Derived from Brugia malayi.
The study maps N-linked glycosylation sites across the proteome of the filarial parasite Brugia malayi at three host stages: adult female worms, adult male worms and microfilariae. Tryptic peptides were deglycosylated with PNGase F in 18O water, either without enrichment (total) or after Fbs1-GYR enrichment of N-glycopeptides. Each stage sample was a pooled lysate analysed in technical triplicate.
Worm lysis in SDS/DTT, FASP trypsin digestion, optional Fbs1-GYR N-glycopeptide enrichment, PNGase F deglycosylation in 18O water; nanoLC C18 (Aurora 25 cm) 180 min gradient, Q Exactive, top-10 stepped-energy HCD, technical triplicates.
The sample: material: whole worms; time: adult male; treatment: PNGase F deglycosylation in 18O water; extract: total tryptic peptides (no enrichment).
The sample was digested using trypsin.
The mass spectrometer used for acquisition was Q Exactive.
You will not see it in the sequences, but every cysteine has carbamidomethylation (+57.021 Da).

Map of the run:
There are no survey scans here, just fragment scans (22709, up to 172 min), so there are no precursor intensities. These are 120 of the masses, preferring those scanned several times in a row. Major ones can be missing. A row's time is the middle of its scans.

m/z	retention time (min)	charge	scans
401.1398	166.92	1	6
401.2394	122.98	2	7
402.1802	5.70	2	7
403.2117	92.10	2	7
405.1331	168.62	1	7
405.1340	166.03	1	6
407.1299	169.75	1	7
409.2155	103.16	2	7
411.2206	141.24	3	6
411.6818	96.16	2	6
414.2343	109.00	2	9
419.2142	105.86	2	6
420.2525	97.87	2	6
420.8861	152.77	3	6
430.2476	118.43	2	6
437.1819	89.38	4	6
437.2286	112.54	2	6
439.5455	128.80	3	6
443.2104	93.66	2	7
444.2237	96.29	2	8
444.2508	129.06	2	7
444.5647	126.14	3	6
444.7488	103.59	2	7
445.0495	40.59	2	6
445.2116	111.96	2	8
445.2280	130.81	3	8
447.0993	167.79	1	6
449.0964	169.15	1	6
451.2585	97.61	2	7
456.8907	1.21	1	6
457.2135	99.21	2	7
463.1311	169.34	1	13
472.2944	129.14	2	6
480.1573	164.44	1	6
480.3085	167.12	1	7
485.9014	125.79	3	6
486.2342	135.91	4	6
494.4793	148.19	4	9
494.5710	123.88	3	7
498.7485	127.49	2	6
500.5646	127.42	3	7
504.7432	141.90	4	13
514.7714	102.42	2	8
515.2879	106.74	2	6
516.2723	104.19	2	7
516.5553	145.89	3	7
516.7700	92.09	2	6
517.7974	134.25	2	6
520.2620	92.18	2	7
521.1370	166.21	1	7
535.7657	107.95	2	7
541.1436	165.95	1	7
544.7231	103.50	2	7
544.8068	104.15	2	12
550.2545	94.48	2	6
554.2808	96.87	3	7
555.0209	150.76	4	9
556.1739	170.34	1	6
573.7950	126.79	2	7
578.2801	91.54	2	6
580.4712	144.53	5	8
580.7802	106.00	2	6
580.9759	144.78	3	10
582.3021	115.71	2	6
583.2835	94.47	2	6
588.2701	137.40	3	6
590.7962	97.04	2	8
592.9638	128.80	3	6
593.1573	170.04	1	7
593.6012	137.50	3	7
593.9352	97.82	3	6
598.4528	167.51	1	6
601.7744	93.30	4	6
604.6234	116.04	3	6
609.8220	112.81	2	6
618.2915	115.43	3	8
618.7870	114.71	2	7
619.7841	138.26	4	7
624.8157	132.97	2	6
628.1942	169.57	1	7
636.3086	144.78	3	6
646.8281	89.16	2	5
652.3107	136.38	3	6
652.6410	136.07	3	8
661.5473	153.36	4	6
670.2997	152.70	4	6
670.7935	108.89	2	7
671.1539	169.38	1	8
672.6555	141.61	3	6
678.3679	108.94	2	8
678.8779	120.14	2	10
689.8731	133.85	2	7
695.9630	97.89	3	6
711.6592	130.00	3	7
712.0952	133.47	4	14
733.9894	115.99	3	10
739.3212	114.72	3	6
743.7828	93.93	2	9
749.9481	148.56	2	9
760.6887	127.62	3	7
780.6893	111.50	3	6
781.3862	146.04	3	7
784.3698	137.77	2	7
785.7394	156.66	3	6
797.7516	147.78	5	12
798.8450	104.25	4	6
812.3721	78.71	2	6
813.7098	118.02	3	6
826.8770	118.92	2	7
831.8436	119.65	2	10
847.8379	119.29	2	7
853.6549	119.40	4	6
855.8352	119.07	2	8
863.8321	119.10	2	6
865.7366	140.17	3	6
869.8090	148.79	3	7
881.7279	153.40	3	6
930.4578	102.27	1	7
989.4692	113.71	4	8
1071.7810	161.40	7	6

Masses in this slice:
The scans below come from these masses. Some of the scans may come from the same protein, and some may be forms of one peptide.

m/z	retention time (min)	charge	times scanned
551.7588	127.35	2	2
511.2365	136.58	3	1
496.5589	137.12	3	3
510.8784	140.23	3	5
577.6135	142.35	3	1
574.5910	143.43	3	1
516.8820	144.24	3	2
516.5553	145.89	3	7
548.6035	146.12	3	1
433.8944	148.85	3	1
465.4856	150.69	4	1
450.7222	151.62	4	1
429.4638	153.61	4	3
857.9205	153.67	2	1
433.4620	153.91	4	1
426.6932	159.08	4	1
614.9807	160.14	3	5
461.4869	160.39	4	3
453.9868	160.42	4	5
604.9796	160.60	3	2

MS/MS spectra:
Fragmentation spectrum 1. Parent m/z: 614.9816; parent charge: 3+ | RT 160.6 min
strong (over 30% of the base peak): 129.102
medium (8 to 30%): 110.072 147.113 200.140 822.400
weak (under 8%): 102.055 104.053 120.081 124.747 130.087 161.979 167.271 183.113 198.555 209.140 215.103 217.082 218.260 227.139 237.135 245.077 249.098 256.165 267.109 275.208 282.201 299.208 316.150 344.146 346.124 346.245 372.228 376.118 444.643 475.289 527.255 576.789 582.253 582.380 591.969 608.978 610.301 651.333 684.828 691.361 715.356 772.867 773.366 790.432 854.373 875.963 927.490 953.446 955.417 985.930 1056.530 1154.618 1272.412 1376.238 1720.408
Sequences that fit:
* AKVDEMLEHVTDEAKK | 0.99
Fragment annotation: y1 = 147.11; y2 = 275.21; y3 = 346.25; y4 = 475.29; y6 = 691.36; y7 = 790.43; y8 = 927.49; y9 = 1056.53; y12²⁺ = 715.36; y13²⁺ = 772.87; y14²⁺ = 822.40; b2 = 200.14; b3 = 299.21; b9²⁺ = 527.26; b10²⁺ = 576.79; b12²⁺ = 684.83; y1-H2O = 129.10; y1-NH3 = 130.09; b2-NH3 = 183.11; precursor-H2O³⁺ = 608.98; int(VTD) = 316.15; int(VDE) = 344.15; int(TDE) = 346.12; int(DEM) = 376.12; immonium E = 102.06; immonium M = 104.05; immonium H = 110.07; y13²⁺ 13C = 773.37

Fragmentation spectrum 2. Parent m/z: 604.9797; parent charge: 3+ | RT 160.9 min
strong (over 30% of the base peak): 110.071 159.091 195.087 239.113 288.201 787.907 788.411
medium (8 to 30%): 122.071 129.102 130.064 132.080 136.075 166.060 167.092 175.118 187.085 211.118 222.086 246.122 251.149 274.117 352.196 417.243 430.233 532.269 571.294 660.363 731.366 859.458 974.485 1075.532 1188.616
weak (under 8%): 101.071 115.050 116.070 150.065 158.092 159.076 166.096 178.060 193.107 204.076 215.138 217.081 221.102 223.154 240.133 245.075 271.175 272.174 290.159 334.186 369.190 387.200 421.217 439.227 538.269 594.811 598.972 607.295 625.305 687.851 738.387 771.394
Sequences that fit:
* THLSWLTDAQKDEIR | 0.99
Fragment annotation: y1 = 175.12; y2 = 288.20; y3 = 417.24; y4 = 532.27; y5 = 660.36; y7 = 859.46; y7²⁺ = 430.23; y8 = 974.49; y9 = 1075.53; y9²⁺ = 538.27; y10 = 1188.62; y10²⁺ = 594.81; y11²⁺ = 687.85; y12²⁺ = 731.37; y13²⁺ = 787.91; y14³⁺ = 571.29; b2 = 239.11; b3 = 352.20; b4 = 439.23; b5 = 625.31; b6 = 738.39; y1-NH3 = 158.09; y2-NH3 = 271.18; y6-NH3 = 771.39; b2-H2O = 221.10; b3-H2O = 334.19; b4-H2O = 421.22; b5-H2O = 607.30; a2 = 211.12; precursor-H2O³⁺ = 598.97; int(LT) = 215.14; int(TD) = 217.08; int(HL-CO) = 223.15; int(DE) = 245.08; int(SW-CO) = 246.12; int(HL) = 251.15; int(SW) = 274.12; int(LSW-H2O) = 369.19; int(LSW) = 387.20; immonium Q = 101.07; immonium H = 110.07; immonium W = 159.09; y13²⁺ 13C = 788.41

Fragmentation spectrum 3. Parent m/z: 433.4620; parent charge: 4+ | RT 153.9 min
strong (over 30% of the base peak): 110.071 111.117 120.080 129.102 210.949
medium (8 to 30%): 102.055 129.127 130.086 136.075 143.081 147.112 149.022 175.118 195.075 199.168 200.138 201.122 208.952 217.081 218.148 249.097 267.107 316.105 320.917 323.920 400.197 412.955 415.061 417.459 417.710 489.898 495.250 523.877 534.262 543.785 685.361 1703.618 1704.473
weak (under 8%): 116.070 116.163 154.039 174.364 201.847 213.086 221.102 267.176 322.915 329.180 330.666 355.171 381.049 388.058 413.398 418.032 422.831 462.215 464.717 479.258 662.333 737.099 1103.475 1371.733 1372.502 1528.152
Sequences that fit:
* AKVDEM(ox)LEHVTDEAK | 0.99
Fragment annotation: y1 = 147.11; y2 = 218.15; y4 = 462.22; y6 = 662.33; y7²⁺ = 400.20; y8²⁺ = 464.72; b2 = 200.14; y1-H2O = 129.10; y1-NH3 = 130.09; y2-NH3 = 201.12; y3-H2O = 329.18; precursor-CH4SO⁴⁺ = 417.46; int(LEHV) = 479.26; immonium E = 102.06; immonium H = 110.07; precursor-CH4SO⁴⁺ 13C = 417.71

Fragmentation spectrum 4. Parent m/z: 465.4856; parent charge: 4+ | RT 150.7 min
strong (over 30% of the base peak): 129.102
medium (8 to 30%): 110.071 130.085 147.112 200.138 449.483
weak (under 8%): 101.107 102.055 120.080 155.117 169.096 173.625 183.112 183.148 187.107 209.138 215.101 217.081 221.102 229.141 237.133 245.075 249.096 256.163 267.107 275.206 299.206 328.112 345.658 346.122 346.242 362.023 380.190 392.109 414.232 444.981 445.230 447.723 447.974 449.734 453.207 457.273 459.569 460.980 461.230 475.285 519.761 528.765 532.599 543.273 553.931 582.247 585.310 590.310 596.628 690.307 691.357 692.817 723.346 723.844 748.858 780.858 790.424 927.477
Relative to scan 1, the neutral mass is about 15.99 Da heavier. The peaks in common include that scan's b3, y1, y2, y3, y4, y6, y7 and y8. Moved by the same mass, divided by the ion's charge: that scan's b12²⁺ to 692.82, y12²⁺ to 723.35, y13²⁺ to 780.86.
Sequences that fit:
* AKVDEM(ox)LEHVTDEAKK | 0.99
Fragment annotation: y1 = 147.11; y2 = 275.21; y3 = 346.24; y3²⁺ = 173.63; y4 = 475.29; y5 = 590.31; y6 = 691.36; y7 = 790.42; y8 = 927.48; y9²⁺ = 528.77; y10²⁺ = 585.31; y12²⁺ = 723.35; y13²⁺ = 780.86; y14³⁺ = 553.93; y15³⁺ = 596.63; y15⁴⁺ = 447.72; b2 = 200.14; b3 = 299.21; b4 = 414.23; b5 = 543.27; b6 = 690.31; b6²⁺ = 345.66; b12²⁺ = 692.82; y1-H2O = 129.10; y1-NH3 = 130.09; y4-H2O = 457.27; y4-H2O²⁺ = 229.14; y9-H2O²⁺ = 519.76; y13-CH4SO²⁺ = 748.86; b2-NH3 = 183.11; precursor-CH4SO⁴⁺ = 449.48; precursor-H2O⁴⁺ = 460.98; precursor-NH3⁴⁺ = 461.23; int(VD-CO) = 187.11; int(HV-CO) = 209.14; int(VD) = 215.10; int(TD) = 217.08; int(HV) = 237.13; int(DE) = 245.08; int(EH-H2O) = 249.10; int(EH) = 267.11; int(TDE-H2O) = 328.11; int(TDE) = 346.12; int(LEH) = 380.19; int(DEM(ox)) = 392.11; int(HVTD) = 453.21; immonium K = 101.11; immonium E = 102.06; immonium H = 110.07; y15⁴⁺ 13C = 447.97; precursor-CH4SO⁴⁺ 13C = 449.73; y12²⁺ 13C = 723.84

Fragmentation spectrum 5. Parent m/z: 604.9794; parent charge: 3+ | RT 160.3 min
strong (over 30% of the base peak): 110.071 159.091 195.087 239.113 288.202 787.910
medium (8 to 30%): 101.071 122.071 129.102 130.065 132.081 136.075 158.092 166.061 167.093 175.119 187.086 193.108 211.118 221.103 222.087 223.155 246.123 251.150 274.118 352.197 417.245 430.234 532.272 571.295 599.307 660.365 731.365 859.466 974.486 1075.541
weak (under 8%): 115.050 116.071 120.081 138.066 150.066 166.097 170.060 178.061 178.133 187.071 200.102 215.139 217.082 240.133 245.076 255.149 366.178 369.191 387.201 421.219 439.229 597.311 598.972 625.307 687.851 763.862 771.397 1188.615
The same precursor as scan 2. Shared peaks include that scan's y7²⁺, y8, y9, y10, y11²⁺, y12²⁺, y13²⁺ and y14³⁺.
Sequences that fit:
* THLSWLTDAQKDEIR | 0.99
Fragment annotation: y1 = 175.12; y2 = 288.20; y3 = 417.25; y4 = 532.27; y5 = 660.37; y7 = 859.47; y7²⁺ = 430.23; y8 = 974.49; y9 = 1075.54; y10 = 1188.62; y11²⁺ = 687.85; y12²⁺ = 731.37; y13²⁺ = 787.91; y14³⁺ = 571.30; b2 = 239.11; b3 = 352.20; b4 = 439.23; b5 = 625.31; y1-NH3 = 158.09; y6-NH3 = 771.40; b2-H2O = 221.10; b4-H2O = 421.22; a2 = 211.12; a5 = 597.31; precursor-H2O³⁺ = 598.97; precursor-NH3³⁺ = 599.31; int(DA) = 187.07; int(AQ) = 200.10; int(LT) = 215.14; int(TD) = 217.08; int(HL-CO) = 223.16; int(DE) = 245.08; int(SW-CO) = 246.12; int(HL) = 251.15; int(SW) = 274.12; int(LSW-H2O) = 369.19; int(LSW) = 387.20; immonium Q = 101.07; immonium H = 110.07; immonium W = 159.09

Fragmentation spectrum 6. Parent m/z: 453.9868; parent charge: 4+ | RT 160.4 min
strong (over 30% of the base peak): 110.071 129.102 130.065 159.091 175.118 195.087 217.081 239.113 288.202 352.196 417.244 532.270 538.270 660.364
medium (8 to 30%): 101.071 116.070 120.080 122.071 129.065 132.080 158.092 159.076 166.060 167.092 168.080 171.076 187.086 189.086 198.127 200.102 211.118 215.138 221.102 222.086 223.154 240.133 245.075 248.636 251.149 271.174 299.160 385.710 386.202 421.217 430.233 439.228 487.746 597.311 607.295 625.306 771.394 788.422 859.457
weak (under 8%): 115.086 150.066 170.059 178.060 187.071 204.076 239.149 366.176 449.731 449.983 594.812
Same neutral mass as scan 2, at another charge and at about the same time. Shared peaks include scan 2's y2, y3, y4, y5, y7, y7²⁺, y9²⁺ and y10²⁺.
Sequences that fit:
* THLSWLTDAQKDEIR | 0.99
Fragment annotation: y1 = 175.12; y2 = 288.20; y3 = 417.24; y4 = 532.27; y5 = 660.36; y6 = 788.42; y7 = 859.46; y7²⁺ = 430.23; y8²⁺ = 487.75; y9²⁺ = 538.27; y10²⁺ = 594.81; b2 = 239.11; b3 = 352.20; b4 = 439.23; b5 = 625.31; y1-NH3 = 158.09; y2-NH3 = 271.17; y6-NH3 = 771.39; y6-H2O²⁺ = 385.71; y6-NH3²⁺ = 386.20; b2-H2O = 221.10; b4-H2O = 421.22; b5-H2O = 607.30; a2 = 211.12; a5 = 597.31; precursor-NH3⁴⁺ = 449.73; int(DA-CO) = 159.08; int(DA) = 187.07; int(TD-CO) = 189.09; int(AQ) = 200.10; int(LT) = 215.14; int(TD) = 217.08; int(HL-CO) = 223.15; int(DE) = 245.08; int(HL) = 251.15; immonium Q = 101.07; immonium H = 110.07; immonium W = 159.09; precursor-NH3⁴⁺ 13C = 449.98

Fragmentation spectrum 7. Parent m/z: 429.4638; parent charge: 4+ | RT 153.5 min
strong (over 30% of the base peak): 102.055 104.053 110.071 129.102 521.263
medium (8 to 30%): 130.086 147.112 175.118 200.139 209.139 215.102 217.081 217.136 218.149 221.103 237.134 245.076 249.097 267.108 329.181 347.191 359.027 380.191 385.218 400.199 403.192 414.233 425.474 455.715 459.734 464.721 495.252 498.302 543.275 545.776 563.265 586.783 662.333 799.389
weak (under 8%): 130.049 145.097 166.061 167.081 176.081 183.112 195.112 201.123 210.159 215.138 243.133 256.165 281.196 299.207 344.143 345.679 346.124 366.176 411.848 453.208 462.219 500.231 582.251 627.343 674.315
Compared with scan 3, the neutral mass is about 15.99 Da lighter. The peaks in common include scan 3's b2, y1, y2, y4, y6, y7²⁺ and y8²⁺.
Sequences that fit:
* AKVDEMLEHVTDEAK | 0.99
Fragment annotation: y1 = 147.11; y2 = 218.15; y3 = 347.19; y4 = 462.22; y5 = 563.27; y6 = 662.33; y7 = 799.39; y7²⁺ = 400.20; y8²⁺ = 464.72; y9²⁺ = 521.26; y10²⁺ = 586.78; b2 = 200.14; b3 = 299.21; b4 = 414.23; b5 = 543.28; b6 = 674.32; y1-H2O = 129.10; y1-NH3 = 130.09; y2-NH3 = 201.12; y3-H2O = 329.18; y8-H2O²⁺ = 455.72; b2-NH3 = 183.11; b3-H2O = 281.20; int(HV-CO) = 209.14; int(VD) = 215.10; int(LE-CO) = 215.14; int(TD) = 217.08; int(HV) = 237.13; int(LE) = 243.13; int(DE) = 245.08; int(EH-H2O) = 249.10; int(EH) = 267.11; int(VDE) = 344.14; int(TDE) = 346.12; int(EHV) = 366.18; int(LEH) = 380.19; int(HVTD) = 453.21; immonium E = 102.06; immonium M = 104.05; immonium H = 110.07

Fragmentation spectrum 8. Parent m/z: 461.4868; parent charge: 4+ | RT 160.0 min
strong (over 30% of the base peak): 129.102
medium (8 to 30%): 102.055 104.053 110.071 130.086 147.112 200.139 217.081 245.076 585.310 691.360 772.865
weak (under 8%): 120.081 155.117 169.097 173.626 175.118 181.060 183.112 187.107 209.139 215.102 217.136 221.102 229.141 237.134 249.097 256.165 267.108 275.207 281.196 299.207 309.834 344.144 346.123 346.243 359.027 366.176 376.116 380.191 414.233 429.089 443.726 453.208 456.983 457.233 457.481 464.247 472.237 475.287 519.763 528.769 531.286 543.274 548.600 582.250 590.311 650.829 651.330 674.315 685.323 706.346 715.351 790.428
The same neutral mass as scan 1, at another charge. Recurring here: scan 1's y1, y2, y3, y4, y6, y7, y12²⁺ and y13²⁺.
Sequences that fit:
* AKVDEMLEHVTDEAKK | 0.99
Fragment annotation: y1 = 147.11; y2 = 275.21; y3 = 346.24; y3²⁺ = 173.63; y4 = 475.29; y5 = 590.31; y6 = 691.36; y7 = 790.43; y8²⁺ = 464.25; y8³⁺ = 309.83; y9²⁺ = 528.77; y10²⁺ = 585.31; y11²⁺ = 650.83; y12²⁺ = 715.35; y13²⁺ = 772.87; y14³⁺ = 548.60; y15⁴⁺ = 443.73; b2 = 200.14; b3 = 299.21; b4 = 414.23; b5 = 543.27; b6 = 674.32; y1-H2O = 129.10; y1-NH3 = 130.09; y4-H2O²⁺ = 229.14; y9-H2O²⁺ = 519.76; y12-H2O²⁺ = 706.35; b2-NH3 = 183.11; b3-H2O = 281.20; precursor-H2O⁴⁺ = 456.98; precursor-NH3⁴⁺ = 457.23; int(VD-CO) = 187.11; int(HV-CO) = 209.14; int(VD) = 215.10; int(TD) = 217.08; int(HV) = 237.13; int(DE) = 245.08; int(EH-H2O) = 249.10; int(EH) = 267.11; int(VDE) = 344.14; int(TDE) = 346.12; int(EHV) = 366.18; int(DEM) = 376.12; int(LEH) = 380.19; int(HVTD) = 453.21; int(KVDE) = 472.24; immonium E = 102.06; immonium M = 104.05; immonium H = 110.07; precursor-NH3⁴⁺ 13C = 457.48; y11²⁺ 13C = 651.33

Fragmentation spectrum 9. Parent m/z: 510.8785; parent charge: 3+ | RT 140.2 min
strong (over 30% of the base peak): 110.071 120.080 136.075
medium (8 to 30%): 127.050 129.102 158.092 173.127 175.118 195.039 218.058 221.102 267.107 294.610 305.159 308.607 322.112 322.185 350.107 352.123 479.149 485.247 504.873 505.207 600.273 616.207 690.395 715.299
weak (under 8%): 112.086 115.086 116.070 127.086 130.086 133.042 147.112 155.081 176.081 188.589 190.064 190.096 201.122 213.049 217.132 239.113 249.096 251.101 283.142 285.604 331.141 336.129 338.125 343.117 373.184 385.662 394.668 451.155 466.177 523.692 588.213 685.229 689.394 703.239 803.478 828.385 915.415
Sequences that fit:
* DN(-nh3)HEHSLDDYFR | 0.70
Fragment annotation: y1 = 175.12; y2 = 322.19; y3 = 485.25; y4 = 600.27; y5 = 715.30; y6 = 828.39; y7 = 915.42; b2 = 213.05; b3 = 350.11; b4 = 479.15; b5 = 616.21; b5²⁺ = 308.61; b6 = 703.24; b6²⁺ = 352.12; b8²⁺ = 466.18; b9²⁺ = 523.69; y1-NH3 = 158.09; y2-NH3 = 305.16; b2-H2O = 195.04; b6-H2O = 685.23; b6-H2O²⁺ = 343.12; a3 = 322.11; a4 = 451.16; a5 = 588.21; precursor-H2O³⁺ = 504.87; int(SL-CO) = 173.13; int(SL) = 201.12; int(HE-CO) = 239.11; int(HE-H2O) = 249.10; int(HE) = 267.11; immonium H = 110.07; immonium R-NH3 = 112.09; immonium F = 120.08; immonium Y = 136.08; precursor-H2O³⁺ 13C = 505.21

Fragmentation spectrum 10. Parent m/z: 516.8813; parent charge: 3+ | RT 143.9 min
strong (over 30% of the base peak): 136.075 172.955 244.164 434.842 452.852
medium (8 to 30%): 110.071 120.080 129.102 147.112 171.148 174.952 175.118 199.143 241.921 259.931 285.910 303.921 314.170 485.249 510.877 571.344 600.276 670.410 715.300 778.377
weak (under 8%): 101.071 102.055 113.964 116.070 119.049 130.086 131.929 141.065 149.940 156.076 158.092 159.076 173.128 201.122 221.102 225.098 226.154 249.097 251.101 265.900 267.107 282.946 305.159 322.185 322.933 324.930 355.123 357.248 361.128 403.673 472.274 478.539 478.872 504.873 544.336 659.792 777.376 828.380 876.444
Sequences that fit:
* DN(deam)HEHSLDDYFR | 0.85
Fragment annotation: y1 = 175.12; y2 = 322.19; y3 = 485.25; y4 = 600.28; y5 = 715.30; y6 = 828.38; y10²⁺ = 659.79; y11³⁺ = 478.54; b6²⁺ = 361.13; y1-NH3 = 158.09; y2-NH3 = 305.16; precursor-H2O³⁺ = 510.88; immonium E = 102.06; immonium H = 110.07; immonium F = 120.08; immonium Y = 136.08; y11³⁺ 13C = 478.87

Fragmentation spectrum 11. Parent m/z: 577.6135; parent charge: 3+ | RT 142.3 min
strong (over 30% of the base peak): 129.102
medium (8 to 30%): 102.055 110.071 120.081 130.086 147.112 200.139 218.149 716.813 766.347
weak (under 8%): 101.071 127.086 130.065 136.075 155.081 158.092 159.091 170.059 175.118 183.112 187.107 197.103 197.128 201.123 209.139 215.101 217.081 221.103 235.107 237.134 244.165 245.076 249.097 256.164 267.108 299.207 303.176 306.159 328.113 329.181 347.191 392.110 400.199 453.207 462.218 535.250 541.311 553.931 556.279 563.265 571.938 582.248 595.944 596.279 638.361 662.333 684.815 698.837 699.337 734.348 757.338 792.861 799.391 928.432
The same neutral mass as scan 3, in a different charge state, but 12 min earlier. Recurring here: that scan's b2, y1, y2, y4, y6 and y7²⁺.
Sequences that fit:
* AKVDEM(ox)LEHVTDEAK | 0.99
Fragment annotation: y1 = 147.11; y2 = 218.15; y3 = 347.19; y4 = 462.22; y5 = 563.27; y6 = 662.33; y7 = 799.39; y7²⁺ = 400.20; y8 = 928.43; y12²⁺ = 716.81; y13²⁺ = 766.35; y14³⁺ = 553.93; b2 = 200.14; b3 = 299.21; b9²⁺ = 535.25; b13²⁺ = 757.34; b14²⁺ = 792.86; y1-H2O = 129.10; y1-NH3 = 130.09; y2-NH3 = 201.12; y3-H2O = 329.18; y12-CH4SO²⁺ = 684.82; y13-CH4SO²⁺ = 734.35; b2-NH3 = 183.11; precursor-CH4SO³⁺ = 556.28; precursor-NH3³⁺ = 571.94; int(VD-CO) = 187.11; int(HV-CO) = 209.14; int(VD) = 215.10; int(TD) = 217.08; int(HV) = 237.13; int(DE) = 245.08; int(EH-H2O) = 249.10; int(EH) = 267.11; int(DEM(ox)) = 392.11; int(HVTD) = 453.21; immonium E = 102.06; immonium H = 110.07

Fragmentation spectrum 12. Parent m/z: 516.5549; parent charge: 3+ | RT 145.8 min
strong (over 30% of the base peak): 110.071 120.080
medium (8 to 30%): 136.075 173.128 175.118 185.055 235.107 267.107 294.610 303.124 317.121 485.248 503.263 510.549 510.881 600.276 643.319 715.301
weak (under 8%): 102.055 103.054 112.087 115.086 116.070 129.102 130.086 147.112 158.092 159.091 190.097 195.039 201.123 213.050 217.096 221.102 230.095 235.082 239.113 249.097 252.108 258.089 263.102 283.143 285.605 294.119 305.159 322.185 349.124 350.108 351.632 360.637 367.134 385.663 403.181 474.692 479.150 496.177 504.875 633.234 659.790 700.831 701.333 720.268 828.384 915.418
Compared with scan 10, this peptide measures about 0.98 Da lighter. Shared peaks include that scan's y1, y2, y3, y4, y5, y6 and y10²⁺. Moved by the same mass, divided by the ion's charge: that scan's b6²⁺ to 360.64.
Sequences that fit:
* DNHEHSLDDYFR | 0.99
Fragment annotation: y1 = 175.12; y2 = 322.19; y3 = 485.25; y4 = 600.28; y5 = 715.30; y6 = 828.38; y7 = 915.42; y10²⁺ = 659.79; b3 = 367.13; b4 = 496.18; b5 = 633.23; b5²⁺ = 317.12; b6 = 720.27; b6²⁺ = 360.64; b8²⁺ = 474.69; y1-NH3 = 158.09; y2-NH3 = 305.16; b2-NH3 = 213.05; b3-H2O = 349.12; b3-NH3 = 350.11; b4-NH3 = 479.15; b6-H2O²⁺ = 351.63; precursor-H2O³⁺ = 510.55; precursor-NH3³⁺ = 510.88; int(SL-CO) = 173.13; int(SL) = 201.12; int(HE-CO) = 239.11; int(HE-H2O) = 249.10; int(NH) = 252.11; int(HE) = 267.11; immonium E = 102.06; immonium H = 110.07; immonium R-NH3 = 112.09; immonium F = 120.08; immonium Y = 136.08

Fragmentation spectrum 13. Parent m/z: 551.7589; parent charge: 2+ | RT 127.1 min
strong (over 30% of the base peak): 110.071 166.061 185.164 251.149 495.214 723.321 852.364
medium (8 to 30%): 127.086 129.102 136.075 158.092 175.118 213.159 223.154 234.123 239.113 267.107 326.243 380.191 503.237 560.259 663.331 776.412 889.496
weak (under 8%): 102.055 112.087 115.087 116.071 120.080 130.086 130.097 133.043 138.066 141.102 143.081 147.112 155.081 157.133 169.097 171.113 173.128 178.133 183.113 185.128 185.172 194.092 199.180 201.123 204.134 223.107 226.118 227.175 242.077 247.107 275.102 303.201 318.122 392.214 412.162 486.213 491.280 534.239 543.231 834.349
Sequences that fit:
* IHEYGPACR | 0.99
Fragment annotation: y1 = 175.12; y4 = 503.24; y5 = 560.26; y6 = 723.32; y7 = 852.36; y8²⁺ = 495.21; b2 = 251.15; b3 = 380.19; y1-NH3 = 158.09; y2-NH3 = 318.12; y4-NH3 = 486.21; y5-NH3 = 543.23; y7-H2O = 834.35; a2 = 223.15; int(GP-CO) = 127.09; int(PA-CO) = 141.10; int(GP) = 155.08; int(PA) = 169.10; int(GPA) = 226.12; int(HE-CO) = 239.11; int(HE) = 267.11; immonium E = 102.06; immonium H = 110.07; immonium R-NH3 = 112.09; immonium C(cam) = 133.04; immonium Y = 136.08

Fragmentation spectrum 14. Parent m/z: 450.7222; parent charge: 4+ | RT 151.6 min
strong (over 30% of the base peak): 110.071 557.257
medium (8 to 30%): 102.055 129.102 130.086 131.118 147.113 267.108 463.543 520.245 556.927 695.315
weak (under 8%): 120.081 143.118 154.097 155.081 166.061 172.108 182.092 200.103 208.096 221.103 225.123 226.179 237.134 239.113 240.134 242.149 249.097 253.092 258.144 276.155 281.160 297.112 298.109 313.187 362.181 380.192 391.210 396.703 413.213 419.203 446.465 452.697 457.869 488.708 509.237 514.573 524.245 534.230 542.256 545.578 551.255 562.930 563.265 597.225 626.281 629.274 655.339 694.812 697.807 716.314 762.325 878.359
Sequences that fit:
* LQAVHDETNHLEHEK | 0.99
Fragment annotation: y1 = 147.11; y2 = 276.16; y3 = 413.21; y4 = 542.26; y5 = 655.34; y6²⁺ = 396.70; y10²⁺ = 626.28; y11²⁺ = 694.81; y11³⁺ = 463.54; y13³⁺ = 520.25; y14³⁺ = 562.93; b2 = 242.15; b3 = 313.19; y1-H2O = 129.10; y1-NH3 = 130.09; y2-H2O = 258.14; y4-H2O = 524.25; b2-NH3 = 225.12; precursor-NH3⁴⁺ = 446.47; int(QA-CO) = 172.11; int(QA) = 200.10; int(VH) = 237.13; int(EH-CO) = 239.11; int(EH-H2O) = 249.10; int(HD) = 253.09; int(EH) = 267.11; int(HLE-H2O) = 362.18; int(HLE) = 380.19; int(LEHE) = 509.24; immonium E = 102.06; immonium H = 110.07; y14³⁺ 13C = 563.27; y11²⁺ 13C = 695.32

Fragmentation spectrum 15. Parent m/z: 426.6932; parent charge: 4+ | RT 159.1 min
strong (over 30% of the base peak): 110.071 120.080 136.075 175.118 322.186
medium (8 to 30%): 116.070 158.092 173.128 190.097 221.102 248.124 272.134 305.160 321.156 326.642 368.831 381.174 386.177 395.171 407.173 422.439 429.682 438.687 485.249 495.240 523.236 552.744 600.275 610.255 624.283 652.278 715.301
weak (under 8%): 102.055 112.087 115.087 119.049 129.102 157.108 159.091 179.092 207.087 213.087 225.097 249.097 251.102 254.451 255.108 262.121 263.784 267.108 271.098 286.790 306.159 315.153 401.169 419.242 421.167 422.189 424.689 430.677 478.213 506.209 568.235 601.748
Against scan 12, this peptide measures about 156.10 Da heavier. Recurring here: that scan's y1, y2, y3, y4 and y5. Shifted by that mass, divided by the ion's charge: that scan's b3 to 523.24 (b4 here), b4 to 652.28 (b5 here), b5²⁺ to 395.17 (b6²⁺ here), b6²⁺ to 438.69 (b7²⁺ here), b8²⁺ to 552.74 (b9²⁺ here).
Sequences that fit:
* RDNHEHSLDDYFR | 0.99
Fragment annotation: y1 = 175.12; y2 = 322.19; y3 = 485.25; y4 = 600.28; y5 = 715.30; y11³⁺ = 478.21; b2 = 272.13; b3 = 386.18; b4 = 523.24; b4²⁺ = 262.12; b5 = 652.28; b5²⁺ = 326.64; b6²⁺ = 395.17; b6³⁺ = 263.78; b7²⁺ = 438.69; b9²⁺ = 552.74; b9³⁺ = 368.83; b10²⁺ = 610.26; b10³⁺ = 407.17; y1-H2O = 157.11; y1-NH3 = 158.09; y2-NH3 = 305.16; b2-NH3 = 255.11; b4-NH3 = 506.21; b7-H2O²⁺ = 429.68; b10-NH3²⁺ = 601.75; a4 = 495.24; a5 = 624.28; precursor-H2O⁴⁺ = 422.19; precursor-NH3⁴⁺ = 422.44; int(HS-H2O) = 207.09; int(HS) = 225.10; int(HE-H2O) = 249.10; int(HE) = 267.11; immonium E = 102.06; immonium H = 110.07; immonium R-NH3 = 112.09; immonium F = 120.08; immonium Y = 136.08

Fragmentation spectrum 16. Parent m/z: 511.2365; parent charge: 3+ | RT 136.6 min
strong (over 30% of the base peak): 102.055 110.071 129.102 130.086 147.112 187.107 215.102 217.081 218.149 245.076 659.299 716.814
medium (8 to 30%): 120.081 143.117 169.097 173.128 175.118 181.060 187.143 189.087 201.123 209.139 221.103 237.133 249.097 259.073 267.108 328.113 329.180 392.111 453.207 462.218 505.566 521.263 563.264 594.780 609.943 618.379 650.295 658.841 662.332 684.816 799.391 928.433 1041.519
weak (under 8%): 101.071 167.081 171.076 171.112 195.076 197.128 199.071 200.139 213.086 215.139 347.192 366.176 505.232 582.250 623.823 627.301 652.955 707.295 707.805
Compared with scan 11, this peptide measures about 199.13 Da lighter. The peaks in common include that scan's y2, y3, y4, y5, y6, y7, y8 and y12²⁺.
Sequences that fit:
* VDEM(ox)LEHVTDEAK | 0.99
Fragment annotation: y1 = 147.11; y2 = 218.15; y3 = 347.19; y4 = 462.22; y5 = 563.26; y6 = 662.33; y7 = 799.39; y8 = 928.43; y9 = 1041.52; y9²⁺ = 521.26; y10²⁺ = 594.78; y11²⁺ = 659.30; y12²⁺ = 716.81; b2 = 215.10; y1-H2O = 129.10; y1-NH3 = 130.09; y2-H2O = 200.14; y2-NH3 = 201.12; y3-H2O = 329.18; y11-CH4SO²⁺ = 627.30; y11-H2O²⁺ = 650.30; y12-CH4SO²⁺ = 684.82; y12-H2O²⁺ = 707.81; a2 = 187.11; precursor-H2O³⁺ = 505.23; int(TD-CO) = 189.09; int(TD-H2O) = 199.07; int(HV-CO) = 209.14; int(TD) = 217.08; int(HV) = 237.13; int(DE) = 245.08; int(EH-H2O) = 249.10; int(EH) = 267.11; int(EHV) = 366.18; int(DEM(ox)) = 392.11; int(HVTD) = 453.21; immonium E = 102.06; immonium H = 110.07; precursor-H2O³⁺ 13C = 505.57

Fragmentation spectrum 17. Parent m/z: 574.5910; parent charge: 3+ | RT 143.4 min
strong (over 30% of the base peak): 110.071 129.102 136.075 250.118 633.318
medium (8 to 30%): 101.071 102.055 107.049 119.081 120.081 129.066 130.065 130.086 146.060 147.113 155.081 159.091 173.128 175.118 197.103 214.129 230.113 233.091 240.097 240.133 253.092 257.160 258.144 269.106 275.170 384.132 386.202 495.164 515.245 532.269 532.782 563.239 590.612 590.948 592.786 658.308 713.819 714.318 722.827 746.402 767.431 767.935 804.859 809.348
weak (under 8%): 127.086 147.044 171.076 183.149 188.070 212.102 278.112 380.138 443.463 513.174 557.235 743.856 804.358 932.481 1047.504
Sequences that fit:
* NYEMHDWLTQEQK | 0.99
Fragment annotation: y1 = 147.11; y2 = 275.17; y4 = 532.27; y5 = 633.32; y6 = 746.40; y7 = 932.48; y8 = 1047.50; y9²⁺ = 592.79; y10²⁺ = 658.31; y11²⁺ = 722.83; y12²⁺ = 804.36; b2 = 278.11; y1-H2O = 129.10; y1-NH3 = 130.09; y2-H2O = 257.16; y2-NH3 = 258.14; y3-H2O = 386.20; y4-NH3 = 515.25; y11-H2O²⁺ = 713.82; y11-NH3²⁺ = 714.32; a2 = 250.12; int(TQ-H2O) = 212.10; int(TQ) = 230.11; int(HD) = 253.09; int(MH) = 269.11; int(MHD) = 384.13; int(EMHD) = 513.17; immonium Q = 101.07; immonium E = 102.06; immonium H = 110.07; immonium Y = 136.08; immonium W = 159.09; y12²⁺ 13C = 804.86

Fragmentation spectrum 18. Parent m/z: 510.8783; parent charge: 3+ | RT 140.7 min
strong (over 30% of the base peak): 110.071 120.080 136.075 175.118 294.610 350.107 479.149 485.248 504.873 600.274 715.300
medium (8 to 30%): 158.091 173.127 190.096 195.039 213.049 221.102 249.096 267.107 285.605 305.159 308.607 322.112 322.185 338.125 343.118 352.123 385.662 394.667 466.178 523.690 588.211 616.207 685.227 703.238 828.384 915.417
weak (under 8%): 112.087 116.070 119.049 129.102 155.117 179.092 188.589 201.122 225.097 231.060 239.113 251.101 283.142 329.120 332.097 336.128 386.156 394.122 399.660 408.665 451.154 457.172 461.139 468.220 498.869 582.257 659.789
Relative to scan 12, this peptide measures about 17.03 Da lighter. Recurring here: that scan's y1, y2, y3, y4, y5, y6, y7 and y10²⁺. Shifted by that mass, divided by the ion's charge: that scan's b3 to 350.11, b4 to 479.15, b5 to 616.21, b5²⁺ to 308.61, b6 to 703.24.
Sequences that fit:
* DN(-nh3)HEHSLDDYFR | 0.75
Fragment annotation: y1 = 175.12; y2 = 322.19; y3 = 485.25; y4 = 600.27; y5 = 715.30; y6 = 828.38; y7 = 915.42; y10²⁺ = 659.79; b2 = 213.05; b3 = 350.11; b4 = 479.15; b5 = 616.21; b5²⁺ = 308.61; b6 = 703.24; b6²⁺ = 352.12; b7²⁺ = 408.67; b8²⁺ = 466.18; b9²⁺ = 523.69; y1-NH3 = 158.09; y2-NH3 = 305.16; y3-NH3 = 468.22; b2-H2O = 195.04; b3-H2O = 332.10; b4-H2O = 461.14; b6-H2O = 685.23; b6-H2O²⁺ = 343.12; b7-H2O²⁺ = 399.66; b8-H2O²⁺ = 457.17; a3 = 322.11; a4 = 451.15; a5 = 588.21; precursor-H2O³⁺ = 504.87; int(SL-CO) = 173.13; int(SL) = 201.12; int(HS) = 225.10; int(DD) = 231.06; int(HE-CO) = 239.11; int(HE-H2O) = 249.10; int(HE) = 267.11; int(DDY) = 394.12; immonium H = 110.07; immonium R-NH3 = 112.09; immonium F = 120.08; immonium Y = 136.08

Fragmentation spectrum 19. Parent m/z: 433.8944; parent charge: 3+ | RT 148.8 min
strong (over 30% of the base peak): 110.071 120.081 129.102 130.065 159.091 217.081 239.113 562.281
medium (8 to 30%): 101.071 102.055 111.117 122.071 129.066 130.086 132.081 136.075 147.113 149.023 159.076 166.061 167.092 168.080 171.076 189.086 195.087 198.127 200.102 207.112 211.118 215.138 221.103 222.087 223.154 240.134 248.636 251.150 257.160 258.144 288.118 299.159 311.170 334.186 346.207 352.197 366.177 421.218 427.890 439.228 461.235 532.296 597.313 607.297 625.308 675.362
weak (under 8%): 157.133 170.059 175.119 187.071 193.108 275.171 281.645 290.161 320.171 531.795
Against scan 5, this peptide measures about 513.26 Da lighter. Shared peaks include scan 5's b2, b3, b4 and b5. Moved by the same mass: scan 5's y5 to 147.11 (y1 here), y7 to 346.21 (y3 here), y8 to 461.24 (y4 here), y9 to 562.28 (y5 here), y10 to 675.36 (y6 here).
Sequences that fit:
* THLSWLTDAQK | 0.99
Fragment annotation: y1 = 147.11; y2 = 275.17; y3 = 346.21; y4 = 461.24; y5 = 562.28; y5²⁺ = 281.65; y6 = 675.36; b2 = 239.11; b3 = 352.20; b4 = 439.23; b5 = 625.31; y1-H2O = 129.10; y1-NH3 = 130.09; y2-H2O = 257.16; y2-NH3 = 258.14; b2-H2O = 221.10; b3-H2O = 334.19; b4-H2O = 421.22; b5-H2O = 607.30; a2 = 211.12; a5 = 597.31; precursor-H2O³⁺ = 427.89; int(DA-CO) = 159.08; int(DA) = 187.07; int(TD-CO) = 189.09; int(AQ) = 200.10; int(LT) = 215.14; int(TD) = 217.08; int(HL-CO) = 223.15; int(HL) = 251.15; int(TDA) = 288.12; immonium Q = 101.07; immonium H = 110.07; immonium W = 159.09

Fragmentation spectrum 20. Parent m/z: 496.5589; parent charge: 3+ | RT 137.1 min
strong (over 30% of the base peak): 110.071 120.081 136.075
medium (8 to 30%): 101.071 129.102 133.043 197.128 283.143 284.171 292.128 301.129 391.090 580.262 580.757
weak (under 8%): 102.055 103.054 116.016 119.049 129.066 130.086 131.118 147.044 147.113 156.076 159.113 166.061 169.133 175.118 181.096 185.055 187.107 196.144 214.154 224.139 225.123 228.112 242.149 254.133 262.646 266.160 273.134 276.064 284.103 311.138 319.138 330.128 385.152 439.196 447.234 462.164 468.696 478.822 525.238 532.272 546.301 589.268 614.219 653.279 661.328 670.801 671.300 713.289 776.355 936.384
Sequences that fit:
* FYQICDDVYHK | 0.99
Fragment annotation: y1 = 147.11; y2 = 284.17; y3 = 447.23; y4 = 546.30; y5 = 661.33; y6 = 776.36; y7 = 936.38; y7²⁺ = 468.70; y8²⁺ = 525.24; y9²⁺ = 589.27; y10²⁺ = 670.80; b2 = 311.14; b3 = 439.20; y1-H2O = 129.10; y1-NH3 = 130.09; y2-H2O = 266.16; y9-H2O²⁺ = 580.26; y9-NH3²⁺ = 580.76; a2 = 283.14; int(QI-CO) = 214.15; int(QI) = 242.15; int(YH-CO) = 273.13; int(CD) = 276.06; int(YQ) = 292.13; int(YH) = 301.13; int(DDV) = 330.13; int(CDD) = 391.09; immonium Q = 101.07; immonium H = 110.07; immonium F = 120.08; immonium C(cam) = 133.04; immonium Y = 136.08; y10²⁺ 13C = 671.30

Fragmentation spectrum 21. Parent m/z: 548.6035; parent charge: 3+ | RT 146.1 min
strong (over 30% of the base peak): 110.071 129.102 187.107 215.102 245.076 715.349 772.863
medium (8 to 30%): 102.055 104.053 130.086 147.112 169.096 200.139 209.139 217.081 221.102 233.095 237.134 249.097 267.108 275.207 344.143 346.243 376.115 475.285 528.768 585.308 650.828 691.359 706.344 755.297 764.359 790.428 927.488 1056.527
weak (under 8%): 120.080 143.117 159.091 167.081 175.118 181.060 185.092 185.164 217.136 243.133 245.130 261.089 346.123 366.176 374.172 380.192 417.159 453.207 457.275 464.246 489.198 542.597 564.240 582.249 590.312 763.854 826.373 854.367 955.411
Against scan 8, this peptide measures about 199.13 Da lighter. The peaks in common include scan 8's y6, y7, y8²⁺, y9²⁺, y10²⁺, y11²⁺, y12²⁺ and y13²⁺. Moved by the same mass: scan 8's b4 to 215.10 (b2 here), b5 to 344.14 (b3 here).
Sequences that fit:
* VDEMLEHVTDEAKK | 0.99
Fragment annotation: y1 = 147.11; y2 = 275.21; y3 = 346.24; y4 = 475.29; y5 = 590.31; y6 = 691.36; y7 = 790.43; y8 = 927.49; y8²⁺ = 464.25; y9 = 1056.53; y9²⁺ = 528.77; y10²⁺ = 585.31; y11²⁺ = 650.83; y12²⁺ = 715.35; y13²⁺ = 772.86; b2 = 215.10; b3 = 344.14; b7 = 854.37; y1-H2O = 129.10; y1-NH3 = 130.09; y4-H2O = 457.28; y12-H2O²⁺ = 706.34; y13-H2O²⁺ = 763.85; a2 = 187.11; a7 = 826.37; precursor-H2O³⁺ = 542.60; int(AK) = 200.14; int(HV-CO) = 209.14; int(TD) = 217.08; int(ML-CO) = 217.14; int(EM-CO) = 233.10; int(HV) = 237.13; int(LE) = 243.13; int(DE) = 245.08; int(ML) = 245.13; int(EH-H2O) = 249.10; int(EM) = 261.09; int(EH) = 267.11; int(TDE) = 346.12; int(EHV) = 366.18; int(EML) = 374.17; int(DEM) = 376.12; int(LEH) = 380.19; int(TDEA) = 417.16; int(HVTD) = 453.21; int(DEML) = 489.20; immonium E = 102.06; immonium M = 104.05; immonium H = 110.07; y13-H2O²⁺ 13C = 764.36

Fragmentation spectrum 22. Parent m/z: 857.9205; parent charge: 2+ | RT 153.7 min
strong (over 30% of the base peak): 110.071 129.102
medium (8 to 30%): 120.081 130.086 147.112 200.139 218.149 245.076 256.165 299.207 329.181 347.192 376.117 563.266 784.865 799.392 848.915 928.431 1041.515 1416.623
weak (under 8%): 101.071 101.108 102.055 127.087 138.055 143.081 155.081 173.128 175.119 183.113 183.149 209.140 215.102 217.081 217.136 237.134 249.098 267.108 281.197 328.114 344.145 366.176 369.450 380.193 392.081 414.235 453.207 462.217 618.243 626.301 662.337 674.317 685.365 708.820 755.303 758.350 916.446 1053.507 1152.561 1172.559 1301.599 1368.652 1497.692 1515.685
The same neutral mass as scan 7, at another charge and at about the same time. The peaks in common include that scan's b6, y1, y2, y3, y4, y5, y6 and y7.
Sequences that fit:
* AKVDEMLEHVTDEAK | 0.99
Fragment annotation: y1 = 147.11; y2 = 218.15; y3 = 347.19; y4 = 462.22; y5 = 563.27; y6 = 662.34; y7 = 799.39; y8 = 928.43; y9 = 1041.52; y10 = 1172.56; y11 = 1301.60; y12 = 1416.62; y12²⁺ = 708.82; y13 = 1515.69; y13²⁺ = 758.35; b2 = 200.14; b3 = 299.21; b4 = 414.24; b6 = 674.32; b8 = 916.45; b9 = 1053.51; b10 = 1152.56; b12 = 1368.65; b13 = 1497.69; b14²⁺ = 784.87; y1-H2O = 129.10; y1-NH3 = 130.09; y3-H2O = 329.18; b2-NH3 = 183.11; b3-H2O = 281.20; precursor-H2O²⁺ = 848.92; int(HV-CO) = 209.14; int(VD) = 215.10; int(TD) = 217.08; int(HV) = 237.13; int(DE) = 245.08; int(EH-H2O) = 249.10; int(EH) = 267.11; int(VDE) = 344.15; int(EHV) = 366.18; int(DEM) = 376.12; int(LEH) = 380.19; int(HVTD) = 453.21; immonium K = 101.11; immonium E = 102.06; immonium H = 110.07

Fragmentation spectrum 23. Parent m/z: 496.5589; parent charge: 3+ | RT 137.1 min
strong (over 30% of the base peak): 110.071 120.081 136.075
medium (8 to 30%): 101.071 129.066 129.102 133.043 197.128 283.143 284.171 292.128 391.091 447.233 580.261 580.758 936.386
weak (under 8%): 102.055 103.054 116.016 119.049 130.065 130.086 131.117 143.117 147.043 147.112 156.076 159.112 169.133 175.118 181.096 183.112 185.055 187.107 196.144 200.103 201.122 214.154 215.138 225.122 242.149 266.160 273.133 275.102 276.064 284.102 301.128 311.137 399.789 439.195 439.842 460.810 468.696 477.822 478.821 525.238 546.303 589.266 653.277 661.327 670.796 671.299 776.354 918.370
The same precursor as scan 20 and at about the same time. The peaks in common include that scan's y4, y5, y6, y7, y7²⁺, y8²⁺, y9²⁺ and y10²⁺.
Sequences that fit:
* FYQICDDVYHK | 0.99
Fragment annotation: y1 = 147.11; y2 = 284.17; y3 = 447.23; y4 = 546.30; y5 = 661.33; y6 = 776.35; y7 = 936.39; y7²⁺ = 468.70; y8²⁺ = 525.24; y9²⁺ = 589.27; y10²⁺ = 670.80; b2 = 311.14; b3 = 439.20; y1-H2O = 129.10; y1-NH3 = 130.09; y2-H2O = 266.16; y7-H2O = 918.37; y9-H2O²⁺ = 580.26; y9-NH3²⁺ = 580.76; a2 = 283.14; int(QI-CO) = 214.15; int(QI) = 242.15; int(YH-CO) = 273.13; int(CD) = 276.06; int(YQ) = 292.13; int(YH) = 301.13; int(CDD) = 391.09; immonium Q = 101.07; immonium H = 110.07; immonium F = 120.08; immonium C(cam) = 133.04; immonium Y = 136.08; y10²⁺ 13C = 671.30

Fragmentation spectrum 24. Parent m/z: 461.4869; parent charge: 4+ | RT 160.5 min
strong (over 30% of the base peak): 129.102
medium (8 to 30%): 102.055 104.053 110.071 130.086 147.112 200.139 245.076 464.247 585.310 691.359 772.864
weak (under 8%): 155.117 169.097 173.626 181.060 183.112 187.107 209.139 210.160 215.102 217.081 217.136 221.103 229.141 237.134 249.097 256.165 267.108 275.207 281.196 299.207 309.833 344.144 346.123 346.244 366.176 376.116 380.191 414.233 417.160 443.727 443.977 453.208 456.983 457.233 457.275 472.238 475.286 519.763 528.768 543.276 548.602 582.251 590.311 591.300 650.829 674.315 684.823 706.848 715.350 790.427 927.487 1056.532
The same precursor as scan 8. The peaks in common include scan 8's y8³⁺, y9²⁺, y10²⁺, y11²⁺, y12²⁺, y13²⁺, y14³⁺ and y15⁴⁺.
Sequences that fit:
* AKVDEMLEHVTDEAKK | 0.99
Fragment annotation: y1 = 147.11; y2 = 275.21; y3 = 346.24; y3²⁺ = 173.63; y4 = 475.29; y5 = 590.31; y6 = 691.36; y7 = 790.43; y8 = 927.49; y8²⁺ = 464.25; y8³⁺ = 309.83; y9 = 1056.53; y9²⁺ = 528.77; y10²⁺ = 585.31; y11²⁺ = 650.83; y12²⁺ = 715.35; y13²⁺ = 772.86; y14³⁺ = 548.60; y15³⁺ = 591.30; y15⁴⁺ = 443.73; b2 = 200.14; b3 = 299.21; b4 = 414.23; b5 = 543.28; b6 = 674.32; b12²⁺ = 684.82; y1-H2O = 129.10; y1-NH3 = 130.09; y4-H2O = 457.28; y4-H2O²⁺ = 229.14; y9-H2O²⁺ = 519.76; b2-NH3 = 183.11; b3-H2O = 281.20; precursor-H2O⁴⁺ = 456.98; precursor-NH3⁴⁺ = 457.23; int(VD-CO) = 187.11; int(HV-CO) = 209.14; int(VD) = 215.10; int(TD) = 217.08; int(HV) = 237.13; int(DE) = 245.08; int(EH-H2O) = 249.10; int(EH) = 267.11; int(VDE) = 344.14; int(TDE) = 346.12; int(EHV) = 366.18; int(DEM) = 376.12; int(LEH) = 380.19; int(TDEA) = 417.16; int(HVTD) = 453.21; int(KVDE) = 472.24; immonium E = 102.06; immonium M = 104.05; immonium H = 110.07; y15⁴⁺ 13C = 443.98

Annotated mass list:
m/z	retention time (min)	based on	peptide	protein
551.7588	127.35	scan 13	IHEYGPACR	Bma-npa-1
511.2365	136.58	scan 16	VDEM(ox)LEHVTDEAK	Bma-npa-1
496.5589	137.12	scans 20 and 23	FYQICDDVYHK	Bma-npa-1
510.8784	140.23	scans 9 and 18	DN(-nh3)HEHSLDDYFR (uncertain)	Bma-npa-1, if the peptide is right
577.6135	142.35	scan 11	AKVDEM(ox)LEHVTDEAK	Bma-npa-1
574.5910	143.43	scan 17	NYEMHDWLTQEQK	Bma-npa-1
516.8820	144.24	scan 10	DN(deam)HEHSLDDYFR	Bma-npa-1
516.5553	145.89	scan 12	DNHEHSLDDYFR	Bma-npa-1
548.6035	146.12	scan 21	VDEMLEHVTDEAKK	Bma-npa-1
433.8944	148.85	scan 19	THLSWLTDAQK	Bma-npa-1
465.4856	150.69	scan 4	AKVDEM(ox)LEHVTDEAKK	Bma-npa-1
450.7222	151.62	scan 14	LQAVHDETNHLEHEK	Bma-npa-1
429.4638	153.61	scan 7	AKVDEMLEHVTDEAK	Bma-npa-1
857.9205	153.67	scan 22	AKVDEMLEHVTDEAK	Bma-npa-1
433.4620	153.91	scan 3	AKVDEM(ox)LEHVTDEAK	Bma-npa-1
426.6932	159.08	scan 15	RDNHEHSLDDYFR	Bma-npa-1
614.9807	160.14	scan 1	AKVDEMLEHVTDEAKK	Bma-npa-1
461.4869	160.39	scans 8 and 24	AKVDEMLEHVTDEAKK	Bma-npa-1
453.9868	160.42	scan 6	THLSWLTDAQKDEIR	Bma-npa-1
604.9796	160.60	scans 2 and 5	THLSWLTDAQKDEIR	Bma-npa-1

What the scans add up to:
- Scans 1, 2, 3, 4, 5, 6, 7, 8, 10, 11, 12, 13, 14, 15, 16, 17, 19, 20, 21, 22, 23 and 24: 12 peptides of Polyprotein allergen nematode domain-containing protein (Bma-npa-1, A0A4E9FPK7). These scans cover residues 75-87, 409-423, 443-453, 615-642, 712-727 and 730-738 of its 3265 residues. Scans 9 and 18 may belong here too.